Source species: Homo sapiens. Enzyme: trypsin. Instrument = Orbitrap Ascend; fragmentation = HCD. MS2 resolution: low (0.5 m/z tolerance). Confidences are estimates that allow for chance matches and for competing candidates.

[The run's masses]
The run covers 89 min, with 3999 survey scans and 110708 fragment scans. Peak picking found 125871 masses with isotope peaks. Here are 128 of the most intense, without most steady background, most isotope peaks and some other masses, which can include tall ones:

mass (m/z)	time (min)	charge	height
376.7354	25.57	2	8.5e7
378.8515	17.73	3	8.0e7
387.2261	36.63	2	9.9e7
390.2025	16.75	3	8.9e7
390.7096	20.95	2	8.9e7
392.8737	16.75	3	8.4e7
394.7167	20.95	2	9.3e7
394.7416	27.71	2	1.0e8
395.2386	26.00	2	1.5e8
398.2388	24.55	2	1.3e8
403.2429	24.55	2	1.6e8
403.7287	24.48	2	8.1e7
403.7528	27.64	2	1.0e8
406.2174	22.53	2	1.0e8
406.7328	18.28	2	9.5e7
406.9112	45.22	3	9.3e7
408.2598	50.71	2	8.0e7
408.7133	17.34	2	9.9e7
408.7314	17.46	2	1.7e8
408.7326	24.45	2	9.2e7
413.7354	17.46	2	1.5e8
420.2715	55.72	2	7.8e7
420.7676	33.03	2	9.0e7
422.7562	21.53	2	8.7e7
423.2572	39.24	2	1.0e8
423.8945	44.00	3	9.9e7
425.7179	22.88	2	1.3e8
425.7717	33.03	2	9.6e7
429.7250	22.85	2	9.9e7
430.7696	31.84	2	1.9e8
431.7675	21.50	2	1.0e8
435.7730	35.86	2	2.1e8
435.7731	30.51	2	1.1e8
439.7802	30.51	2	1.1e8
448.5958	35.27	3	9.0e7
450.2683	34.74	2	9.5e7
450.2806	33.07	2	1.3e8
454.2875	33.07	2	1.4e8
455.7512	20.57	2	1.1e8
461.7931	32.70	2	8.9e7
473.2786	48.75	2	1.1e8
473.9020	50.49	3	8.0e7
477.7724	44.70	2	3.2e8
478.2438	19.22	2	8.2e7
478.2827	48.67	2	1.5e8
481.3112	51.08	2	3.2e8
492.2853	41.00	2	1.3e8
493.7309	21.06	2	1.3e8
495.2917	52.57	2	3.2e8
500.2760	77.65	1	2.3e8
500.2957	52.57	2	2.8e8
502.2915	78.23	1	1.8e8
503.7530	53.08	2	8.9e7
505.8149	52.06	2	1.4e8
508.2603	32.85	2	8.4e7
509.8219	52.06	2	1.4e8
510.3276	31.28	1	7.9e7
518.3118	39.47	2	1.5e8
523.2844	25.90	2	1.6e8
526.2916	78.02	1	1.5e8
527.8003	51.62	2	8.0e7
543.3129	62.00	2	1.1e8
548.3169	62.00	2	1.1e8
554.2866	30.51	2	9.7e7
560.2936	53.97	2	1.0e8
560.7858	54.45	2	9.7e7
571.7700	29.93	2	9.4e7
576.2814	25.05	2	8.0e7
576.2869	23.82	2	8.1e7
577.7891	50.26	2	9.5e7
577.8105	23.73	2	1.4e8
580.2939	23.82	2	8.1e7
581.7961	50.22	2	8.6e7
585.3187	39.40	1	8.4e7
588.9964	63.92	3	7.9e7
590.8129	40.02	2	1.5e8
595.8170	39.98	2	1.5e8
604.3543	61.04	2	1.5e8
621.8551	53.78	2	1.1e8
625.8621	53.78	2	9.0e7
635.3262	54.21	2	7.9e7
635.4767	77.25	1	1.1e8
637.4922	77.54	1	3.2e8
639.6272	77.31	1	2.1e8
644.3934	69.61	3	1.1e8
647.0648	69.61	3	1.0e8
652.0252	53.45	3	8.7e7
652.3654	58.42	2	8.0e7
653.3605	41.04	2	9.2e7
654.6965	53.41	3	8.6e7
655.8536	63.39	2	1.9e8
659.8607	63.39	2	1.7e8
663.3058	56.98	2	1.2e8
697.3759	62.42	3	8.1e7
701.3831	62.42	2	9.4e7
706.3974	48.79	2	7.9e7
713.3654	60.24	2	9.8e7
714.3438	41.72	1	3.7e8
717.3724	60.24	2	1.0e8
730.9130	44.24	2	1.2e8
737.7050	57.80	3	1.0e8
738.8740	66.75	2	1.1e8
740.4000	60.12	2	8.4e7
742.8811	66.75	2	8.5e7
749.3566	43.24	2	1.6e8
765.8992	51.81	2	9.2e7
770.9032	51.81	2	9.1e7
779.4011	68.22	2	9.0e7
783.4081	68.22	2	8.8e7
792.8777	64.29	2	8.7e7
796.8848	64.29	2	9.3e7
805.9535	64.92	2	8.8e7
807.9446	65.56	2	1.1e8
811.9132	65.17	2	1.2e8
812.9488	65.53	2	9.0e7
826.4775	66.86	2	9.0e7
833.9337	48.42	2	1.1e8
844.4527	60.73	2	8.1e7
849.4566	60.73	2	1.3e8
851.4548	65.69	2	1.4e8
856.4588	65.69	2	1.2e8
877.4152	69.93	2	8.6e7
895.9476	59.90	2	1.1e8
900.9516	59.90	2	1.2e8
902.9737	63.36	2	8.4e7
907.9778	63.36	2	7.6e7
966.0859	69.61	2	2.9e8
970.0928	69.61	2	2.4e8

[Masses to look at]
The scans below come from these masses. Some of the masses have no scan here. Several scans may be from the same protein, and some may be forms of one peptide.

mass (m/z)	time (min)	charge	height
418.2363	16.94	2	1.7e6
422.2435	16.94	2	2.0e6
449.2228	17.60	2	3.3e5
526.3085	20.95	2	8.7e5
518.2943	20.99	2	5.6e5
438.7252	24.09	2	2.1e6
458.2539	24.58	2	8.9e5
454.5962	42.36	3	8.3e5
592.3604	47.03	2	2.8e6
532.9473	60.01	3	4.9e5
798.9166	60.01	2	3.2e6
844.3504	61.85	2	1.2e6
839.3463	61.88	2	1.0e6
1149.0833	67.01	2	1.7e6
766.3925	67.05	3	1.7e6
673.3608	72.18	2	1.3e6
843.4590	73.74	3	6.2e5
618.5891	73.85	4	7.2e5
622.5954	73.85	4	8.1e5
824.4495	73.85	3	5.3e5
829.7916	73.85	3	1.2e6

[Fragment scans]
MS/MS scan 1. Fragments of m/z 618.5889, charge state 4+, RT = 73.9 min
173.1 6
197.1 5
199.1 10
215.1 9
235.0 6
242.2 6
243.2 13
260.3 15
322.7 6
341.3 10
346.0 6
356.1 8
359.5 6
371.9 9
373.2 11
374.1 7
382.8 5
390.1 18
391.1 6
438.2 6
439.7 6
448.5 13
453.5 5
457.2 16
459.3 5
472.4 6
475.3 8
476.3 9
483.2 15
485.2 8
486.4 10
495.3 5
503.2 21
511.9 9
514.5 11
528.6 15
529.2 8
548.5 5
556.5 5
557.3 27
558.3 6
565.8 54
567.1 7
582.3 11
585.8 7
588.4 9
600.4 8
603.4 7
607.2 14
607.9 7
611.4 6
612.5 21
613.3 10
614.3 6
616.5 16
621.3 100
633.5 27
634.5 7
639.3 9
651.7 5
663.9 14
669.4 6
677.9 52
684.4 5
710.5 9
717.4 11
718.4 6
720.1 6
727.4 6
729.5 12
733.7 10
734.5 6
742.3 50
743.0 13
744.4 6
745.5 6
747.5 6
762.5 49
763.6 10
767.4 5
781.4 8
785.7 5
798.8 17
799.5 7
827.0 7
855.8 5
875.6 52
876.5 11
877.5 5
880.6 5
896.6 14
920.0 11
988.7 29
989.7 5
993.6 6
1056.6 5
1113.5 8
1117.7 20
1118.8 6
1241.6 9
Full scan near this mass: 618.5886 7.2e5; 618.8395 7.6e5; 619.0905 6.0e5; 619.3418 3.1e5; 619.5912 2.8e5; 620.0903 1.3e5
What it could be:
#1 KPLHYAADC(+57.02)GQLEILEFLLLK, 99%
Explained peaks: y2 = 260.3, b10³⁺ = 371.9, b4-NH3 = 459.3, b4 = 476.3, y4 = 486.4, b10²⁺ = 557.3, a5 = 611.4, b11-H2O²⁺ = 612.5, b11²⁺ = 621.3, y5 = 633.5, y5+i = 634.5, b5 = 639.3, b12²⁺ = 677.9, b6 = 710.5, b13²⁺ = 742.3, y6 = 762.5, y6+i = 763.6, b7 = 781.4, b14²⁺ = 798.8, y7 = 875.6, y7+i = 876.5, b8 = 896.6, b16²⁺ = 920.0, y8 = 988.7, b17²⁺ = 993.6, b9 = 1056.6, b10 = 1113.5, y9 = 1117.7, y9+i = 1118.8, b11 = 1241.6

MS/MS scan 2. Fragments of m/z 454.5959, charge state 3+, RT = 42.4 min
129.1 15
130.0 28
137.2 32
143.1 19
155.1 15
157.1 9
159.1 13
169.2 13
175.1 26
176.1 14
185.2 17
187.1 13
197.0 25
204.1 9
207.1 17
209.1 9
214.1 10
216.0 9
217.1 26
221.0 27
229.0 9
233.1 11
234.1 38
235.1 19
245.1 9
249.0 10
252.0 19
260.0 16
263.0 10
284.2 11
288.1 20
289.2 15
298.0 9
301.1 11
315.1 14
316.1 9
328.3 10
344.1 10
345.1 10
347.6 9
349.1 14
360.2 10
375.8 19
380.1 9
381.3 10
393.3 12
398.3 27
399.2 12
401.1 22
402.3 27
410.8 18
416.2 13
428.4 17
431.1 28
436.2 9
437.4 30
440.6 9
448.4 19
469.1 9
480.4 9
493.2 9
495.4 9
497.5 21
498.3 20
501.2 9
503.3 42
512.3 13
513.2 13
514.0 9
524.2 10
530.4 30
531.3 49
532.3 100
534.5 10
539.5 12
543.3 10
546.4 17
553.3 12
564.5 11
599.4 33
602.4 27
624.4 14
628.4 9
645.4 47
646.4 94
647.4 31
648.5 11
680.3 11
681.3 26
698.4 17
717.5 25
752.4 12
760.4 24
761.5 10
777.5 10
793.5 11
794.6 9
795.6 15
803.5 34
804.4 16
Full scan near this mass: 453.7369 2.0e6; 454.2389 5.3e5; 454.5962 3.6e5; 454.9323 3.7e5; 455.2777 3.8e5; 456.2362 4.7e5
What it could be:
#1 K(+8.01)PVAGALDVSFNK(+8.01), 99%
Explained peaks: y1-H2O = 137.2, y1 = 155.1, b2 = 234.1, y3 = 416.2, y4 = 503.3, b6 = 532.3, b7 = 645.4, b8 = 760.4, b8+i = 761.5

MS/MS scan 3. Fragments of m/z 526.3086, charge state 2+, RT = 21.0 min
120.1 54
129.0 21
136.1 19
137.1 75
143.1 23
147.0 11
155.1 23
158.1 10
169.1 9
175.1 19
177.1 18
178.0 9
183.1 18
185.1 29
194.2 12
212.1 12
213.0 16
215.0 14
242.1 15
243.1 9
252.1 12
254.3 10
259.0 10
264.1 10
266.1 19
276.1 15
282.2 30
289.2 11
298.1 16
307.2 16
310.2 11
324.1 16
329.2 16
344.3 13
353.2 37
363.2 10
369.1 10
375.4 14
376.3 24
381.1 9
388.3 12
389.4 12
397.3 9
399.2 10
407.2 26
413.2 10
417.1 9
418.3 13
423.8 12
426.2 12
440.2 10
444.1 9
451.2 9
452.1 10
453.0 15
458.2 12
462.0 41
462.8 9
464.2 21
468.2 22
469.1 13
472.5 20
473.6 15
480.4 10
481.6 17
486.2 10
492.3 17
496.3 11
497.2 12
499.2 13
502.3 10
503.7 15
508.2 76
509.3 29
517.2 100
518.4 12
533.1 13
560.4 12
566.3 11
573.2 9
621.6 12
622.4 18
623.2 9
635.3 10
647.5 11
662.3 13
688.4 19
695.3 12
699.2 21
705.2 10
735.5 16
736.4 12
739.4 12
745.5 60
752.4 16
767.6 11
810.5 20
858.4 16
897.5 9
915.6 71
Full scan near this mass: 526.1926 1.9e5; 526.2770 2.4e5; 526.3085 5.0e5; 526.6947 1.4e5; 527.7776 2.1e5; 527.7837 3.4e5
What it could be:
#1 K(+8.01)GIGPVYSSK(+8.01), 99%
Explained peaks: imm. Y = 136.1, y1-H2O = 137.1, b2-NH3 = 177.1, b2 = 194.2, b3-H2O = 289.2, b3 = 307.2, y4 = 492.3, precursor-H2O²⁺ = 517.2, b6 = 560.4, y6 = 688.4, y7 = 745.5, b8 = 810.5, y9 = 915.6

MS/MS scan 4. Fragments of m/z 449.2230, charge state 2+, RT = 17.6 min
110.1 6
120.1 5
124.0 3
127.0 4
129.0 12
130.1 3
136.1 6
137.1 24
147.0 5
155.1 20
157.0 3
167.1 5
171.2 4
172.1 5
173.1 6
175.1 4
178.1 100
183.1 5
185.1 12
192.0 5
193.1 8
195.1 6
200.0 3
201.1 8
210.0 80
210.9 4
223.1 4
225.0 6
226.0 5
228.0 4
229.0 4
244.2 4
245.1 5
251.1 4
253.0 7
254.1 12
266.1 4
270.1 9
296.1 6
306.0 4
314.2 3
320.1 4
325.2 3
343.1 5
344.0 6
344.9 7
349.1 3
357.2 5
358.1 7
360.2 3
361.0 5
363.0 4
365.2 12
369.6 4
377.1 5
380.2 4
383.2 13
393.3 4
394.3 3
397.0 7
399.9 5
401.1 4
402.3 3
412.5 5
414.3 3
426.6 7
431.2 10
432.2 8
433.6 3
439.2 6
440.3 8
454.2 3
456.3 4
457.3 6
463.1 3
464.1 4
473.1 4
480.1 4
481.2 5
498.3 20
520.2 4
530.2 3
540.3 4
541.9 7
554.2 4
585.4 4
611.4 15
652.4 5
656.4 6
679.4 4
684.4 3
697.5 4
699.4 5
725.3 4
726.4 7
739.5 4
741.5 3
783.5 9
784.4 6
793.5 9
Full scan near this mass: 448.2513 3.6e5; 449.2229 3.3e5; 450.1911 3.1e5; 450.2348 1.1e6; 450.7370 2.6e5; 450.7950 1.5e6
What it could be:
#1 NGDLDEVK(+8.01), 99%
Explained peaks: y1-H2O = 137.1, b2-NH3 or y1 = 155.1, b2 = 172.1, y2 = 254.1, b3-NH3 = 270.1, y3-H2O = 365.2, y3 = 383.2, y4-NH3 = 481.2, y4 = 498.3, y5 = 611.4, b7-H2O = 725.3, y7 = 783.5, y7+i = 784.4

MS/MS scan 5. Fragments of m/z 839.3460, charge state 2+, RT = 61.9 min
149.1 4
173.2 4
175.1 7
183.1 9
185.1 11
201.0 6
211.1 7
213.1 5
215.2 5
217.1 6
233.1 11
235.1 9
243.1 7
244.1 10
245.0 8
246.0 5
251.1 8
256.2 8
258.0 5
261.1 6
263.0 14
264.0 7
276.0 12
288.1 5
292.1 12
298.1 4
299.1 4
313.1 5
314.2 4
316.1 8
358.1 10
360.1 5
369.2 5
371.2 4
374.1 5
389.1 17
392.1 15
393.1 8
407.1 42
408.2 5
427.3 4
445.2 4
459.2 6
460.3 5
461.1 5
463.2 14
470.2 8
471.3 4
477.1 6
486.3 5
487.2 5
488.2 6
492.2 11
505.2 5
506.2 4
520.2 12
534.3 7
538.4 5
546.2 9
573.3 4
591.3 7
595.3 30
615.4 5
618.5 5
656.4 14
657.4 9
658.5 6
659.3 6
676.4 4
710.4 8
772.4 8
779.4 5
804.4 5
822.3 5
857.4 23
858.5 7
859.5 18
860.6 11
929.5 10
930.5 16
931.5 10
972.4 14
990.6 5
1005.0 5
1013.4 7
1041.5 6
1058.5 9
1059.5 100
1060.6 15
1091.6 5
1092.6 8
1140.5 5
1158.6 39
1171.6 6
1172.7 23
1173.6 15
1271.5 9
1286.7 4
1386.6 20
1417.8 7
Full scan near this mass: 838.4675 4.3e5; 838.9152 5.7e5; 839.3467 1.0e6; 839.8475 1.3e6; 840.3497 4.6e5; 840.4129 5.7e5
What it could be:
#1 MC(+57.02)DLVSDFDGFSER, 99%
Explained peaks: y1 = 175.1, b2 = 292.1, b3-H2O = 389.1, b3 = 407.1, b3+i = 408.2, a4 = 492.2, b4 = 520.2, y4 = 538.4, a5 = 591.3, y5 = 595.3, y6 = 710.4, y7 = 857.4, y7+i = 858.5, y8 = 972.4, y9-H2O = 1041.5, y9 = 1059.5, y9+i = 1060.6, y10 = 1158.6, y11 = 1271.5, y12 = 1386.6

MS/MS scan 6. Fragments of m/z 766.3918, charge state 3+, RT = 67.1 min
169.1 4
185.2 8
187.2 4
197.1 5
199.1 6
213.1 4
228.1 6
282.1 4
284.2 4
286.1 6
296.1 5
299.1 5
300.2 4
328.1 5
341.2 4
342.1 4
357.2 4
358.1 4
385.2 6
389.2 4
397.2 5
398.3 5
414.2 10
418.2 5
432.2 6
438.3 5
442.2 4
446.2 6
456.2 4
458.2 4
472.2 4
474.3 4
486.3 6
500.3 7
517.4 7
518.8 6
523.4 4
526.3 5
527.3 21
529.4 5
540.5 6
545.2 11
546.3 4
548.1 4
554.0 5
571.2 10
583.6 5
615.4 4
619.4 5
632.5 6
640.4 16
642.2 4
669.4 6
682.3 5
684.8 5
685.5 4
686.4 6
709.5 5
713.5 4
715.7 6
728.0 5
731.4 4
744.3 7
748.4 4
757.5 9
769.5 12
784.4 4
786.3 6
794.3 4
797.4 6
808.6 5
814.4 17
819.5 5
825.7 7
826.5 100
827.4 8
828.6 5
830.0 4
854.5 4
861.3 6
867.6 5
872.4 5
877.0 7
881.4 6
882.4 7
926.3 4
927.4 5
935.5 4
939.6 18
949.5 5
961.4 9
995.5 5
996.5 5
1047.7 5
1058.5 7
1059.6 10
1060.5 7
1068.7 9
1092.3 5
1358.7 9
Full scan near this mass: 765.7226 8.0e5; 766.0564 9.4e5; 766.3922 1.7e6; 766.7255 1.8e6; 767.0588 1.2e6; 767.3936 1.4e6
What it could be:
#1 VGIGAFPTEQDNEIGELLQTR(+10.01), 99%
Explained peaks: y1 = 185.2, y2 = 286.1, y3 = 414.2, y4 = 527.3, b6 = 545.2, b6+i = 546.3, y5 = 640.4, y12²⁺ = 713.5, y6 = 769.5, y7 = 826.5, y7+i = 827.4, b9-H2O = 854.5, b9 = 872.4, y8 = 939.6, y9 = 1068.7, b13 = 1358.7

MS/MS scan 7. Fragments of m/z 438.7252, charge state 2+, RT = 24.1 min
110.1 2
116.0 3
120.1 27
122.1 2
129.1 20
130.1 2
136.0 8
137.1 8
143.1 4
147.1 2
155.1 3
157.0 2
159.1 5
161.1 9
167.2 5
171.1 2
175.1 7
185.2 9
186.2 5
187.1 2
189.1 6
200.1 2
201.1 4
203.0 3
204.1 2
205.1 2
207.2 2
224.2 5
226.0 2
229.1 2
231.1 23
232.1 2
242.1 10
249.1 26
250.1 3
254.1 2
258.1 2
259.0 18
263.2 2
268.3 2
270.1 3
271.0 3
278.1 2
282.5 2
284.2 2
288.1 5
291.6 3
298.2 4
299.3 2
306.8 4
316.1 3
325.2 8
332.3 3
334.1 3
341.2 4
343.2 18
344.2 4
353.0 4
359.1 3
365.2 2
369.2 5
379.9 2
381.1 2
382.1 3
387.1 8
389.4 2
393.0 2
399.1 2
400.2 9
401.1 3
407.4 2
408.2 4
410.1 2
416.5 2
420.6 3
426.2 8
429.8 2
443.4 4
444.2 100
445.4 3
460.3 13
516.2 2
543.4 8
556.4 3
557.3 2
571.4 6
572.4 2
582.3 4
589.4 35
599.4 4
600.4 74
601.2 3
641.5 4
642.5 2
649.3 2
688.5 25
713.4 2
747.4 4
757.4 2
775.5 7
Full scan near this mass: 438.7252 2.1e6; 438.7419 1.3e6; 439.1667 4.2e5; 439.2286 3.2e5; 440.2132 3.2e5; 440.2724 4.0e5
What it could be:
#1 EFGVTTGR(+10.01), 99%
Explained peaks: imm. F = 120.1, y1 = 185.2, y2-H2O = 224.2, y2 = 242.1, a2 = 249.1, b2-H2O = 259.0, b3-H2O = 316.1, y3-H2O = 325.2, b3 = 334.1, y3 = 343.2, y4 = 444.2, y4+i = 445.4, b5-H2O = 516.2, y5 = 543.4, y6-H2O = 582.3, y6 = 600.4, y6+i = 601.2, y7 = 747.4

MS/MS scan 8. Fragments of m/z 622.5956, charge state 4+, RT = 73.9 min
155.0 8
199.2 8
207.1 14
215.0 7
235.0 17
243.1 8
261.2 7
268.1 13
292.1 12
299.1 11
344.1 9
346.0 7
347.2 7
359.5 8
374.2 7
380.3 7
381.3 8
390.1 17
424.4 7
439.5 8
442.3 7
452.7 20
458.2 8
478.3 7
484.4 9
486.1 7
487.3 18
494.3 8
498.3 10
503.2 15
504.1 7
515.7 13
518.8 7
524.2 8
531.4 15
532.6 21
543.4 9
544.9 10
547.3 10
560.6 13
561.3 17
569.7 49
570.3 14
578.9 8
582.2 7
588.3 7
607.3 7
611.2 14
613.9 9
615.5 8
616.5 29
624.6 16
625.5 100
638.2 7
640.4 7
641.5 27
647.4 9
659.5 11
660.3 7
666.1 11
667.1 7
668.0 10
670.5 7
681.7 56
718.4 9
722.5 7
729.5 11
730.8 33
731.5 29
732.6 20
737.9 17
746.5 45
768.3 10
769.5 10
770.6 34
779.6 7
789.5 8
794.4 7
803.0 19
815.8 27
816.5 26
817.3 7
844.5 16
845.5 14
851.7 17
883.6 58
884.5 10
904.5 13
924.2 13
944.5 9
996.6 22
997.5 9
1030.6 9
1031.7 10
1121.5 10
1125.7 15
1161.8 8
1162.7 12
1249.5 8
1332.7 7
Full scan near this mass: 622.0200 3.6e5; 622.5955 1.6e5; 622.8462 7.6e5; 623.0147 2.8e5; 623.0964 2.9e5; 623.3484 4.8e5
What it could be:
#1 K(+8.01)PLHYAADC(+57.02)GQLEILEFLLLK(+8.01), 99%
Explained peaks: y1 = 155.0, y2 = 268.1, b3 = 347.2, y3 = 381.3, y7²⁺ = 442.3, b8²⁺ = 452.7, b4 = 484.4, y4 = 494.3, b10²⁺ = 561.3, b11-H2O²⁺ or b16³⁺ = 616.5, b11²⁺ = 625.5, y5 = 641.5, b5 = 647.4, b12²⁺ = 681.7, b6 = 718.4, b13²⁺ = 746.5, y6 = 770.6, b7 = 789.5, b14²⁺ = 803.0, y7 = 883.6, y7+i = 884.5, b8 = 904.5, b16²⁺ = 924.2, y8 = 996.6, b10 = 1121.5, y9 = 1125.7, b11 = 1249.5

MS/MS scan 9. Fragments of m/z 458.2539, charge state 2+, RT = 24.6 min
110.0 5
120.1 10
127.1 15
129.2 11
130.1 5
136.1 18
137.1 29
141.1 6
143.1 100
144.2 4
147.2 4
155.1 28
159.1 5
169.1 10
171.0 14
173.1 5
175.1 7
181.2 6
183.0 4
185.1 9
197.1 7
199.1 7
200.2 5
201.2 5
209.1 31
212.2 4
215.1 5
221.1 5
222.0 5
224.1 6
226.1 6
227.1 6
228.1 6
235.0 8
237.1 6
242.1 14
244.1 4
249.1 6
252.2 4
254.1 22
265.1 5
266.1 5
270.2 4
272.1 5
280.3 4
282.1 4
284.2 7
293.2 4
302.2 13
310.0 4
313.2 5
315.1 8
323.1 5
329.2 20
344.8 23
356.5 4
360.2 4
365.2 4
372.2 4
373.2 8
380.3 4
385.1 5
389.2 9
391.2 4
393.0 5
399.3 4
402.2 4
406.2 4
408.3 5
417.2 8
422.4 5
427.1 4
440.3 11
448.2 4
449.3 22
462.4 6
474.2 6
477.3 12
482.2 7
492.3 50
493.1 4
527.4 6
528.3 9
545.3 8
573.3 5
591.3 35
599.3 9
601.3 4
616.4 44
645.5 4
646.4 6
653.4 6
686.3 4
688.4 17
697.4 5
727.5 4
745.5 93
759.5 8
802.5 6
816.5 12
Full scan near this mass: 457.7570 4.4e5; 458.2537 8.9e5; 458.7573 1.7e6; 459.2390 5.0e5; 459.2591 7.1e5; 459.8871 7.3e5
Against scan 3, the neutral mass is about 136.11 Da lighter. Recurring here: scan 3's y4, y6 and y7. Moved by the same mass: that scan's b3 to 171.0 (b2 here).
What it could be:
#1 GIGPVYSSK(+8.01), 99%
Explained peaks: imm. Y = 136.1, y1-H2O = 137.1, a2 = 143.1, y1 = 155.1, b2 = 171.0, b3 = 228.1, y2 = 242.1, y3 = 329.2, y6²⁺ = 344.8, precursor-H2O²⁺ = 449.3, y4-H2O = 474.2, y4 = 492.3, y4+i = 493.1, y5-H2O = 573.3, y5 = 591.3, y6 = 688.4, y7 = 745.5

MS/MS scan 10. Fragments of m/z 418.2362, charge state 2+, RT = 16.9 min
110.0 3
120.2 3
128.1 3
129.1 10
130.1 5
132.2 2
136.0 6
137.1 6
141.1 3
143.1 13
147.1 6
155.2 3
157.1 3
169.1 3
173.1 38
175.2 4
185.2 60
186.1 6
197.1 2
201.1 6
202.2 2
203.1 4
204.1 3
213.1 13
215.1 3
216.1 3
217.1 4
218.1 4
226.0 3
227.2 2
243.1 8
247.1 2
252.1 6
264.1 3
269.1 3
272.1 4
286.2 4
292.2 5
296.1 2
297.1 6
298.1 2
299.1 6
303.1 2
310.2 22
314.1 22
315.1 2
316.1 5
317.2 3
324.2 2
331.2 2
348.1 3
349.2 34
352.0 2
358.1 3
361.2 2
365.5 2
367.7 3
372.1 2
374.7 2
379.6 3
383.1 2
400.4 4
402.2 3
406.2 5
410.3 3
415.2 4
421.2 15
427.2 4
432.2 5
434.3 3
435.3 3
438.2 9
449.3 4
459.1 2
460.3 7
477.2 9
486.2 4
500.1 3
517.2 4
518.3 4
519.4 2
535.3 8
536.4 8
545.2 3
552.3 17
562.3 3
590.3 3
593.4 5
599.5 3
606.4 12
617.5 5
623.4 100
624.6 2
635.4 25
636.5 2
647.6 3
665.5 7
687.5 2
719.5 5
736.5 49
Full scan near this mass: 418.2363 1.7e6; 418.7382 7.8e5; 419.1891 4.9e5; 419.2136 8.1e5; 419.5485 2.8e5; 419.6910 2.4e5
What it could be:
#1 VLANQYK, 99%
Explained peaks: y1-H2O = 129.1, imm. Y = 136.0, y1 = 147.1, a2 = 185.2, b2 = 213.1, y2-H2O = 292.2, y2 = 310.2, y3-NH3 = 421.2, y3 = 438.2, y4 = 552.3, y5-NH3 = 606.4, y5 = 623.4, y5+i = 624.6, y6 = 736.5

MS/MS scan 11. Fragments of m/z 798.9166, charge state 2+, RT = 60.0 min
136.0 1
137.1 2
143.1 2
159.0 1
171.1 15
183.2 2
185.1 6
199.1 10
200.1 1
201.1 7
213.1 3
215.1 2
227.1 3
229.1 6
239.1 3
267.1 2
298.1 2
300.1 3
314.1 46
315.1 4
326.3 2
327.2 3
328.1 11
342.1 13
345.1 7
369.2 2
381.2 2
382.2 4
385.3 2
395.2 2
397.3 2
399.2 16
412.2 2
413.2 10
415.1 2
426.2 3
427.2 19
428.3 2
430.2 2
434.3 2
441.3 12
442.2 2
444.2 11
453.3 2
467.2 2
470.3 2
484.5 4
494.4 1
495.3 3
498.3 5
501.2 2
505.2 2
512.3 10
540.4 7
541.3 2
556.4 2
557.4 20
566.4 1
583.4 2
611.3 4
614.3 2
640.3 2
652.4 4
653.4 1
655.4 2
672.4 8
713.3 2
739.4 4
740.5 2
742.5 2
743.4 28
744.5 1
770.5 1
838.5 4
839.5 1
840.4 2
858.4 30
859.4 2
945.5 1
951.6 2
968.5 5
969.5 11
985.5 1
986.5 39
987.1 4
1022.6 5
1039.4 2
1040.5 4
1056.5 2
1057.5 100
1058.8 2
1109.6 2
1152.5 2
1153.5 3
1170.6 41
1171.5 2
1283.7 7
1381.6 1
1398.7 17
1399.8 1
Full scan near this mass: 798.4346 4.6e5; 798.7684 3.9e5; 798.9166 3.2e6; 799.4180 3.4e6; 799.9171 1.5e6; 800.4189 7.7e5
What it could be:
#1 VVDLLAQDADIVC(+57.02)R(+10.01), 99%
Explained peaks: a2 = 171.1, y1 = 185.1, b2 = 199.1, b3 = 314.1, y2-H2O = 327.2, y2-NH3 = 328.1, y2 = 345.1, a4 = 399.2, y3-H2O = 426.2, b4 or y3-NH3 = 427.2, y3 = 444.2, a5 = 512.3, b5 = 540.4, b5+i = 541.3, y4 = 557.4, b6 = 611.3, y5 = 672.4, b7 = 739.4, b7+i = 740.5, y6 = 743.4, y6+i = 744.5, y7 = 858.4, y7+i = 859.4, y8-H2O = 968.5, y8-NH3 = 969.5, y8 = 986.5, b10-H2O = 1022.6, y9-H2O = 1039.4, y9 = 1057.5, y10 = 1170.6, y10+i = 1171.5, y11 = 1283.7, y12 = 1398.7, y12+i = 1399.8

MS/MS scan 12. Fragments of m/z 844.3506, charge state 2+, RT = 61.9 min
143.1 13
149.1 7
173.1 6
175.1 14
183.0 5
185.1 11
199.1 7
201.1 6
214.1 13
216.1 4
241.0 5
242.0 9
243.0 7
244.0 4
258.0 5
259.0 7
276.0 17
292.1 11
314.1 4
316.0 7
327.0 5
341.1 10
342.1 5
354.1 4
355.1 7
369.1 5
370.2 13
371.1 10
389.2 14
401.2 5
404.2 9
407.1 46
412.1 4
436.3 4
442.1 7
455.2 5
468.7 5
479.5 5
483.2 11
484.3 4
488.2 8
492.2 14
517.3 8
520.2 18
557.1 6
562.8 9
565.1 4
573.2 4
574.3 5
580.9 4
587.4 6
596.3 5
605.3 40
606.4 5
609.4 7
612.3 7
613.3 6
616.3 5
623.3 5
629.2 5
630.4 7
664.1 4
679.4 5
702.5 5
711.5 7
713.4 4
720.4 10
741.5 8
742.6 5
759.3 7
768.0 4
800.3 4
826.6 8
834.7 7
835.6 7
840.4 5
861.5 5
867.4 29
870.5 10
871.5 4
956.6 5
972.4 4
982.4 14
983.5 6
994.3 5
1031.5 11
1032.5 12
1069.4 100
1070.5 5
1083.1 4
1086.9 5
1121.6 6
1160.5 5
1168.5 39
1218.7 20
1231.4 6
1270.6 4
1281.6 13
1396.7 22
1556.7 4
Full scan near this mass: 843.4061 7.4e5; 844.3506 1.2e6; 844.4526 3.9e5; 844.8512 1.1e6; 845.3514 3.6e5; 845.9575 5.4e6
Compared with scan 5, the neutral mass is about 10.01 Da heavier. Recurring here: scan 5's b2, b3 and b4. Moved by the same mass: scan 5's y1 to 185.1, y5 to 605.3, y6 to 720.4, y7 to 867.4, y8 to 982.4.
What it could be:
#1 MC(+57.02)DLVSDFDGFSER(+10.01), 99%
Explained peaks: y1 = 185.1, b2 = 292.1, y2 = 314.1, b3-H2O = 389.2, y3 = 401.2, b3 = 407.1, a4 = 492.2, b4 = 520.2, y5 = 605.3, y5+i = 606.4, y6 = 720.4, y7 = 867.4, y8 = 982.4, y8+i = 983.5, y9 = 1069.4, y9+i = 1070.5, y10 = 1168.5, y11 = 1281.6, y12 = 1396.7, y13 = 1556.7

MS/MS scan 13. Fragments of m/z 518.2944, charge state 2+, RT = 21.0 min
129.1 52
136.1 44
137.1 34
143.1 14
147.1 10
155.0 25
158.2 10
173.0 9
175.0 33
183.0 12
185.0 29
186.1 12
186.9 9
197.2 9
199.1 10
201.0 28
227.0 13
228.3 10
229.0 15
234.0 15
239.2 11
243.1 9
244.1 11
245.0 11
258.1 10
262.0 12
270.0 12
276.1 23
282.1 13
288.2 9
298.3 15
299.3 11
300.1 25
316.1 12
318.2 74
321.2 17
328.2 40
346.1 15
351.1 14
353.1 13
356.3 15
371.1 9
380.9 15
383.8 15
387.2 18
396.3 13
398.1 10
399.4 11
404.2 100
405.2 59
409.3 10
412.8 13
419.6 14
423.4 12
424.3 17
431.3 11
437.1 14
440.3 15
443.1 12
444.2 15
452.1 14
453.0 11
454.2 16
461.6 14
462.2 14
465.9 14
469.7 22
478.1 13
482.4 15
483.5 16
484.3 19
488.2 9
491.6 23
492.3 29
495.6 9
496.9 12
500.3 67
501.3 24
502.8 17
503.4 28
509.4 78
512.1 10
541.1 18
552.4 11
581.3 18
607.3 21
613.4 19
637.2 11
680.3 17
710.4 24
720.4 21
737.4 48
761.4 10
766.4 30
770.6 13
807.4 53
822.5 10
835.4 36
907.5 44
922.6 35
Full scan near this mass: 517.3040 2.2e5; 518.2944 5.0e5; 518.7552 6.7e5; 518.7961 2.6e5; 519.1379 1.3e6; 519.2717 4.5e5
What it could be:
#1 KGIGPVYSSK, 99%
Explained peaks: y1-H2O = 129.1, imm. Y = 136.1, y1 = 147.1, a2 = 158.2, y2 = 234.0, b3-NH3 = 282.1, y3 = 321.2, a4 = 328.2, b4 = 356.3, y4 = 484.3, precursor-H2O²⁺ = 509.4, b6 = 552.4, y6 = 680.3, y7 = 737.4, y9 = 907.5

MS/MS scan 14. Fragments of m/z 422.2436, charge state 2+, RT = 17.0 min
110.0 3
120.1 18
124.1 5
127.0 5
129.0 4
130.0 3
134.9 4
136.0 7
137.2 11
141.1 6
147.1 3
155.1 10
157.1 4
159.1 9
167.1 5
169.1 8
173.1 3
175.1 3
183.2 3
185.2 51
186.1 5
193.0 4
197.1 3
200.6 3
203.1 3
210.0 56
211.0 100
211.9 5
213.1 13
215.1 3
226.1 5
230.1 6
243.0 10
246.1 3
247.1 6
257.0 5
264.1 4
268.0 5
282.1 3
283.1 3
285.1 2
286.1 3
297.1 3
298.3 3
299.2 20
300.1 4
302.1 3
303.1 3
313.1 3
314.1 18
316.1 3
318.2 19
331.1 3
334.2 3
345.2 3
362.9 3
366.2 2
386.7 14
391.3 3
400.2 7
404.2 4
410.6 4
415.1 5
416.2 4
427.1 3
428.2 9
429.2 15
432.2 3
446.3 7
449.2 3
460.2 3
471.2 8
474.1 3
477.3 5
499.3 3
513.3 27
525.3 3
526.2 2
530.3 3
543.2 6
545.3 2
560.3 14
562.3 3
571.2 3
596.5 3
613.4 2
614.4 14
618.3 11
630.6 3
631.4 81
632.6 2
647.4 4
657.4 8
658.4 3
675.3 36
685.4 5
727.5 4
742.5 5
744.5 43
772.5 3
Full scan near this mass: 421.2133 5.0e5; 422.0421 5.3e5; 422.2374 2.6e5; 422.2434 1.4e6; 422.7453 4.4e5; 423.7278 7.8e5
Relative to scan 10, the neutral mass is about 8.01 Da heavier. Shared peaks include scan 10's b2. Shifted by that mass: scan 10's y1 to 155.1, y2 to 318.2, y3 to 446.3, y4 to 560.3, y5 to 631.4.
What it could be:
#1 VLANQYK(+8.01), 99%
Explained peaks: imm. Y = 136.0, y1-H2O = 137.2, y1 = 155.1, a2 = 185.2, b2 = 213.1, y2 = 318.2, y3-H2O = 428.2, y3-NH3 = 429.2, y3 = 446.3, y4-NH3 = 543.2, y4 = 560.3, y5 = 631.4, y5+i = 632.6, y6 = 744.5

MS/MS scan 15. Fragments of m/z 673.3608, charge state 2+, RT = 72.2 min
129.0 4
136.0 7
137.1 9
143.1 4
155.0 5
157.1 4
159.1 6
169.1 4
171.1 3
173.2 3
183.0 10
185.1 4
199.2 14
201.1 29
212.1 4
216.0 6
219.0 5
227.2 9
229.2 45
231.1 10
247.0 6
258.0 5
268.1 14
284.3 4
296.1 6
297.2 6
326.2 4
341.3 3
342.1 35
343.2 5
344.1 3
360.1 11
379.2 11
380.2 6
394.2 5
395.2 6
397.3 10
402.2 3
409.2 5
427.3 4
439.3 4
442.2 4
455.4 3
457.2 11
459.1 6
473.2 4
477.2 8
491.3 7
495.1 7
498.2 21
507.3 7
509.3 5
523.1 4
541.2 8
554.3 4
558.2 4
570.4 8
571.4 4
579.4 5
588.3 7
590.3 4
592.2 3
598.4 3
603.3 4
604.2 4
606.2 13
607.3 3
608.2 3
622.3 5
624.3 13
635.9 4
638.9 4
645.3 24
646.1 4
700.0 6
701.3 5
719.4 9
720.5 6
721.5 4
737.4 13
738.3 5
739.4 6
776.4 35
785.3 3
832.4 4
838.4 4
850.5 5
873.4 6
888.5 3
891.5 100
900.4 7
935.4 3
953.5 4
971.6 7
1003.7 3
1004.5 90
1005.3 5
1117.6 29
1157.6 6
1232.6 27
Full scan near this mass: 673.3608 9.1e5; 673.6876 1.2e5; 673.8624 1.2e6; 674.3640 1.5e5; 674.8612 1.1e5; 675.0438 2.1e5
What it could be:
#1 LDILDMFTEIK(+8.01), 99%
Explained peaks: y1-H2O = 137.1, a2 = 201.1, b2 = 229.2, y2 = 268.1, b3 = 342.1, y3-H2O = 379.2, y3 = 397.3, a4 = 427.3, b4 = 455.4, y4 = 498.2, b5 = 570.4, y5 = 645.3, b6 = 701.3, y6 = 776.4, y7-H2O = 873.4, y7 = 891.5, y8 = 1004.5, y8+i = 1005.3, y9 = 1117.6, y10 = 1232.6

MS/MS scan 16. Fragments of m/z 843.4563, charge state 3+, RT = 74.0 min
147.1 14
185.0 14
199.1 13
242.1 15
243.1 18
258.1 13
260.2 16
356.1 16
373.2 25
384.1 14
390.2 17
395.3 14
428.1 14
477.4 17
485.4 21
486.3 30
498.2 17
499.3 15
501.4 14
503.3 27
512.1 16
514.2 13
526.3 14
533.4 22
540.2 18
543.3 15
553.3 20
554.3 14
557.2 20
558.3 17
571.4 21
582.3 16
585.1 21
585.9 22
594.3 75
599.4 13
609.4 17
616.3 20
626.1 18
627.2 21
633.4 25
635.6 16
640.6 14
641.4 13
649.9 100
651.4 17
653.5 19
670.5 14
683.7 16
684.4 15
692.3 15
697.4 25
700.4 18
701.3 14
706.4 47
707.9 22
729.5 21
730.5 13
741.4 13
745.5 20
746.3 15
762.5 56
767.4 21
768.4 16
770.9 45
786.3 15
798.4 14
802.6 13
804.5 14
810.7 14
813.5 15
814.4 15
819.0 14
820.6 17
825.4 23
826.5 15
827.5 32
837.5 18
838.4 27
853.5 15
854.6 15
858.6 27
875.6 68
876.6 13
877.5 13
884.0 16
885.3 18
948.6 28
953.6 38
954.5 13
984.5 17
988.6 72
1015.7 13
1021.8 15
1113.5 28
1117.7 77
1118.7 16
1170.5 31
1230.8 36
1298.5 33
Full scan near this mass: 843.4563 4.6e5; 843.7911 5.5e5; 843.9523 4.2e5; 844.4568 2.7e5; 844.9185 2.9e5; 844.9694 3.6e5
What it could be:
#1 (+57.02)-KPLHYAADC(+57.02)GQLEILEFLLLK, 40%
#2 KPLH(+57.02)YAADC(+57.02)GQLEILEFLLLK, 25%
#3 K(+57.02)PLHYAADC(+57.02)GQLEILEFLLLK, 5%
The doubt is over which residue is modified.
Explained peaks for the leading candidate: y1 = 147.1, y2 = 260.2, y3 = 373.2, b8²⁺ = 477.4, y4 = 486.3, b4 = 533.4, b9²⁺ = 557.2, b10²⁺ = 585.9, y10²⁺ or y5-NH3 = 616.3, y5 = 633.4, b11²⁺ = 649.9, b12²⁺ = 706.4, y6-NH3 = 745.5, y6 = 762.5, b6 = 767.4, b13²⁺ = 770.9, b14²⁺ = 827.5, b7 = 838.4, y7-NH3 = 858.6, y7 = 875.6, y7+i = 876.6, b15²⁺ = 884.0, b16²⁺ = 948.6, b8 = 953.6, b8+i = 954.5, y8 = 988.6, b9 = 1113.5, y9 = 1117.7, y9+i = 1118.7, b10 = 1170.5, y10 = 1230.8, b11 = 1298.5

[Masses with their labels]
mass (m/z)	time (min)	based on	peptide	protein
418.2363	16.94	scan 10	VLANQYK	ADSS2
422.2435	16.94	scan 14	VLANQYK(+8.01)	ADSS2
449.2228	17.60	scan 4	NGDLDEVK(+8.01)	MTPN
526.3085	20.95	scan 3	K(+8.01)GIGPVYSSK(+8.01)	ADSS2
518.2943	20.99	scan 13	KGIGPVYSSK	ADSS2
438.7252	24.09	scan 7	EFGVTTGR(+10.01)	ADSS2
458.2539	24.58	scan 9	GIGPVYSSK(+8.01)	ADSS2
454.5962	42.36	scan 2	K(+8.01)PVAGALDVSFNK(+8.01)	COPS8
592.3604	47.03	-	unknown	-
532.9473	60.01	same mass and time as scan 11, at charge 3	VVDLLAQDADIVC(+57.02)R(+10.01)	ADSS2
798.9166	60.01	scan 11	VVDLLAQDADIVC(+57.02)R(+10.01)	ADSS2
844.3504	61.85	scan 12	MC(+57.02)DLVSDFDGFSER(+10.01)	ADSS2
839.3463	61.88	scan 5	MC(+57.02)DLVSDFDGFSER	ADSS2
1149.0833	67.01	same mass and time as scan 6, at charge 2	VGIGAFPTEQDNEIGELLQTR(+10.01)	ADSS2
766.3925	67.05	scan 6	VGIGAFPTEQDNEIGELLQTR(+10.01)	ADSS2
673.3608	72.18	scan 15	LDILDMFTEIK(+8.01)	ADSS2
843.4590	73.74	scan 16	(+57.02)-KPLHYAADC(+57.02)GQLEILEFLLLK (only a guess)	MTPN, if the peptide is right
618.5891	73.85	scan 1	KPLHYAADC(+57.02)GQLEILEFLLLK	MTPN
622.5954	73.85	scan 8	K(+8.01)PLHYAADC(+57.02)GQLEILEFLLLK(+8.01)	MTPN
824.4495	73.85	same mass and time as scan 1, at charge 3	KPLHYAADC(+57.02)GQLEILEFLLLK	MTPN
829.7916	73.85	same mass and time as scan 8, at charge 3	K(+8.01)PLHYAADC(+57.02)GQLEILEFLLLK(+8.01)	MTPN

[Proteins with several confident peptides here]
- Scans 1, 4 and 8: 2 peptides of Myotrophin (MTPN, P58546). These scans cover residues 12-19 and 37-57 of its 118 residues. Scan 16 may belong here too.
- Scans 3, 5, 6, 7, 9, 10, 11, 12, 13, 14 and 15: 8 peptides of Adenylosuccinate synthetase isozyme 2 (ADSS2, P30520). These scans cover residues 46-59, 164-173, 181-194, 197-203, 304-324, 327-334 and 363-373 of its 456 residues.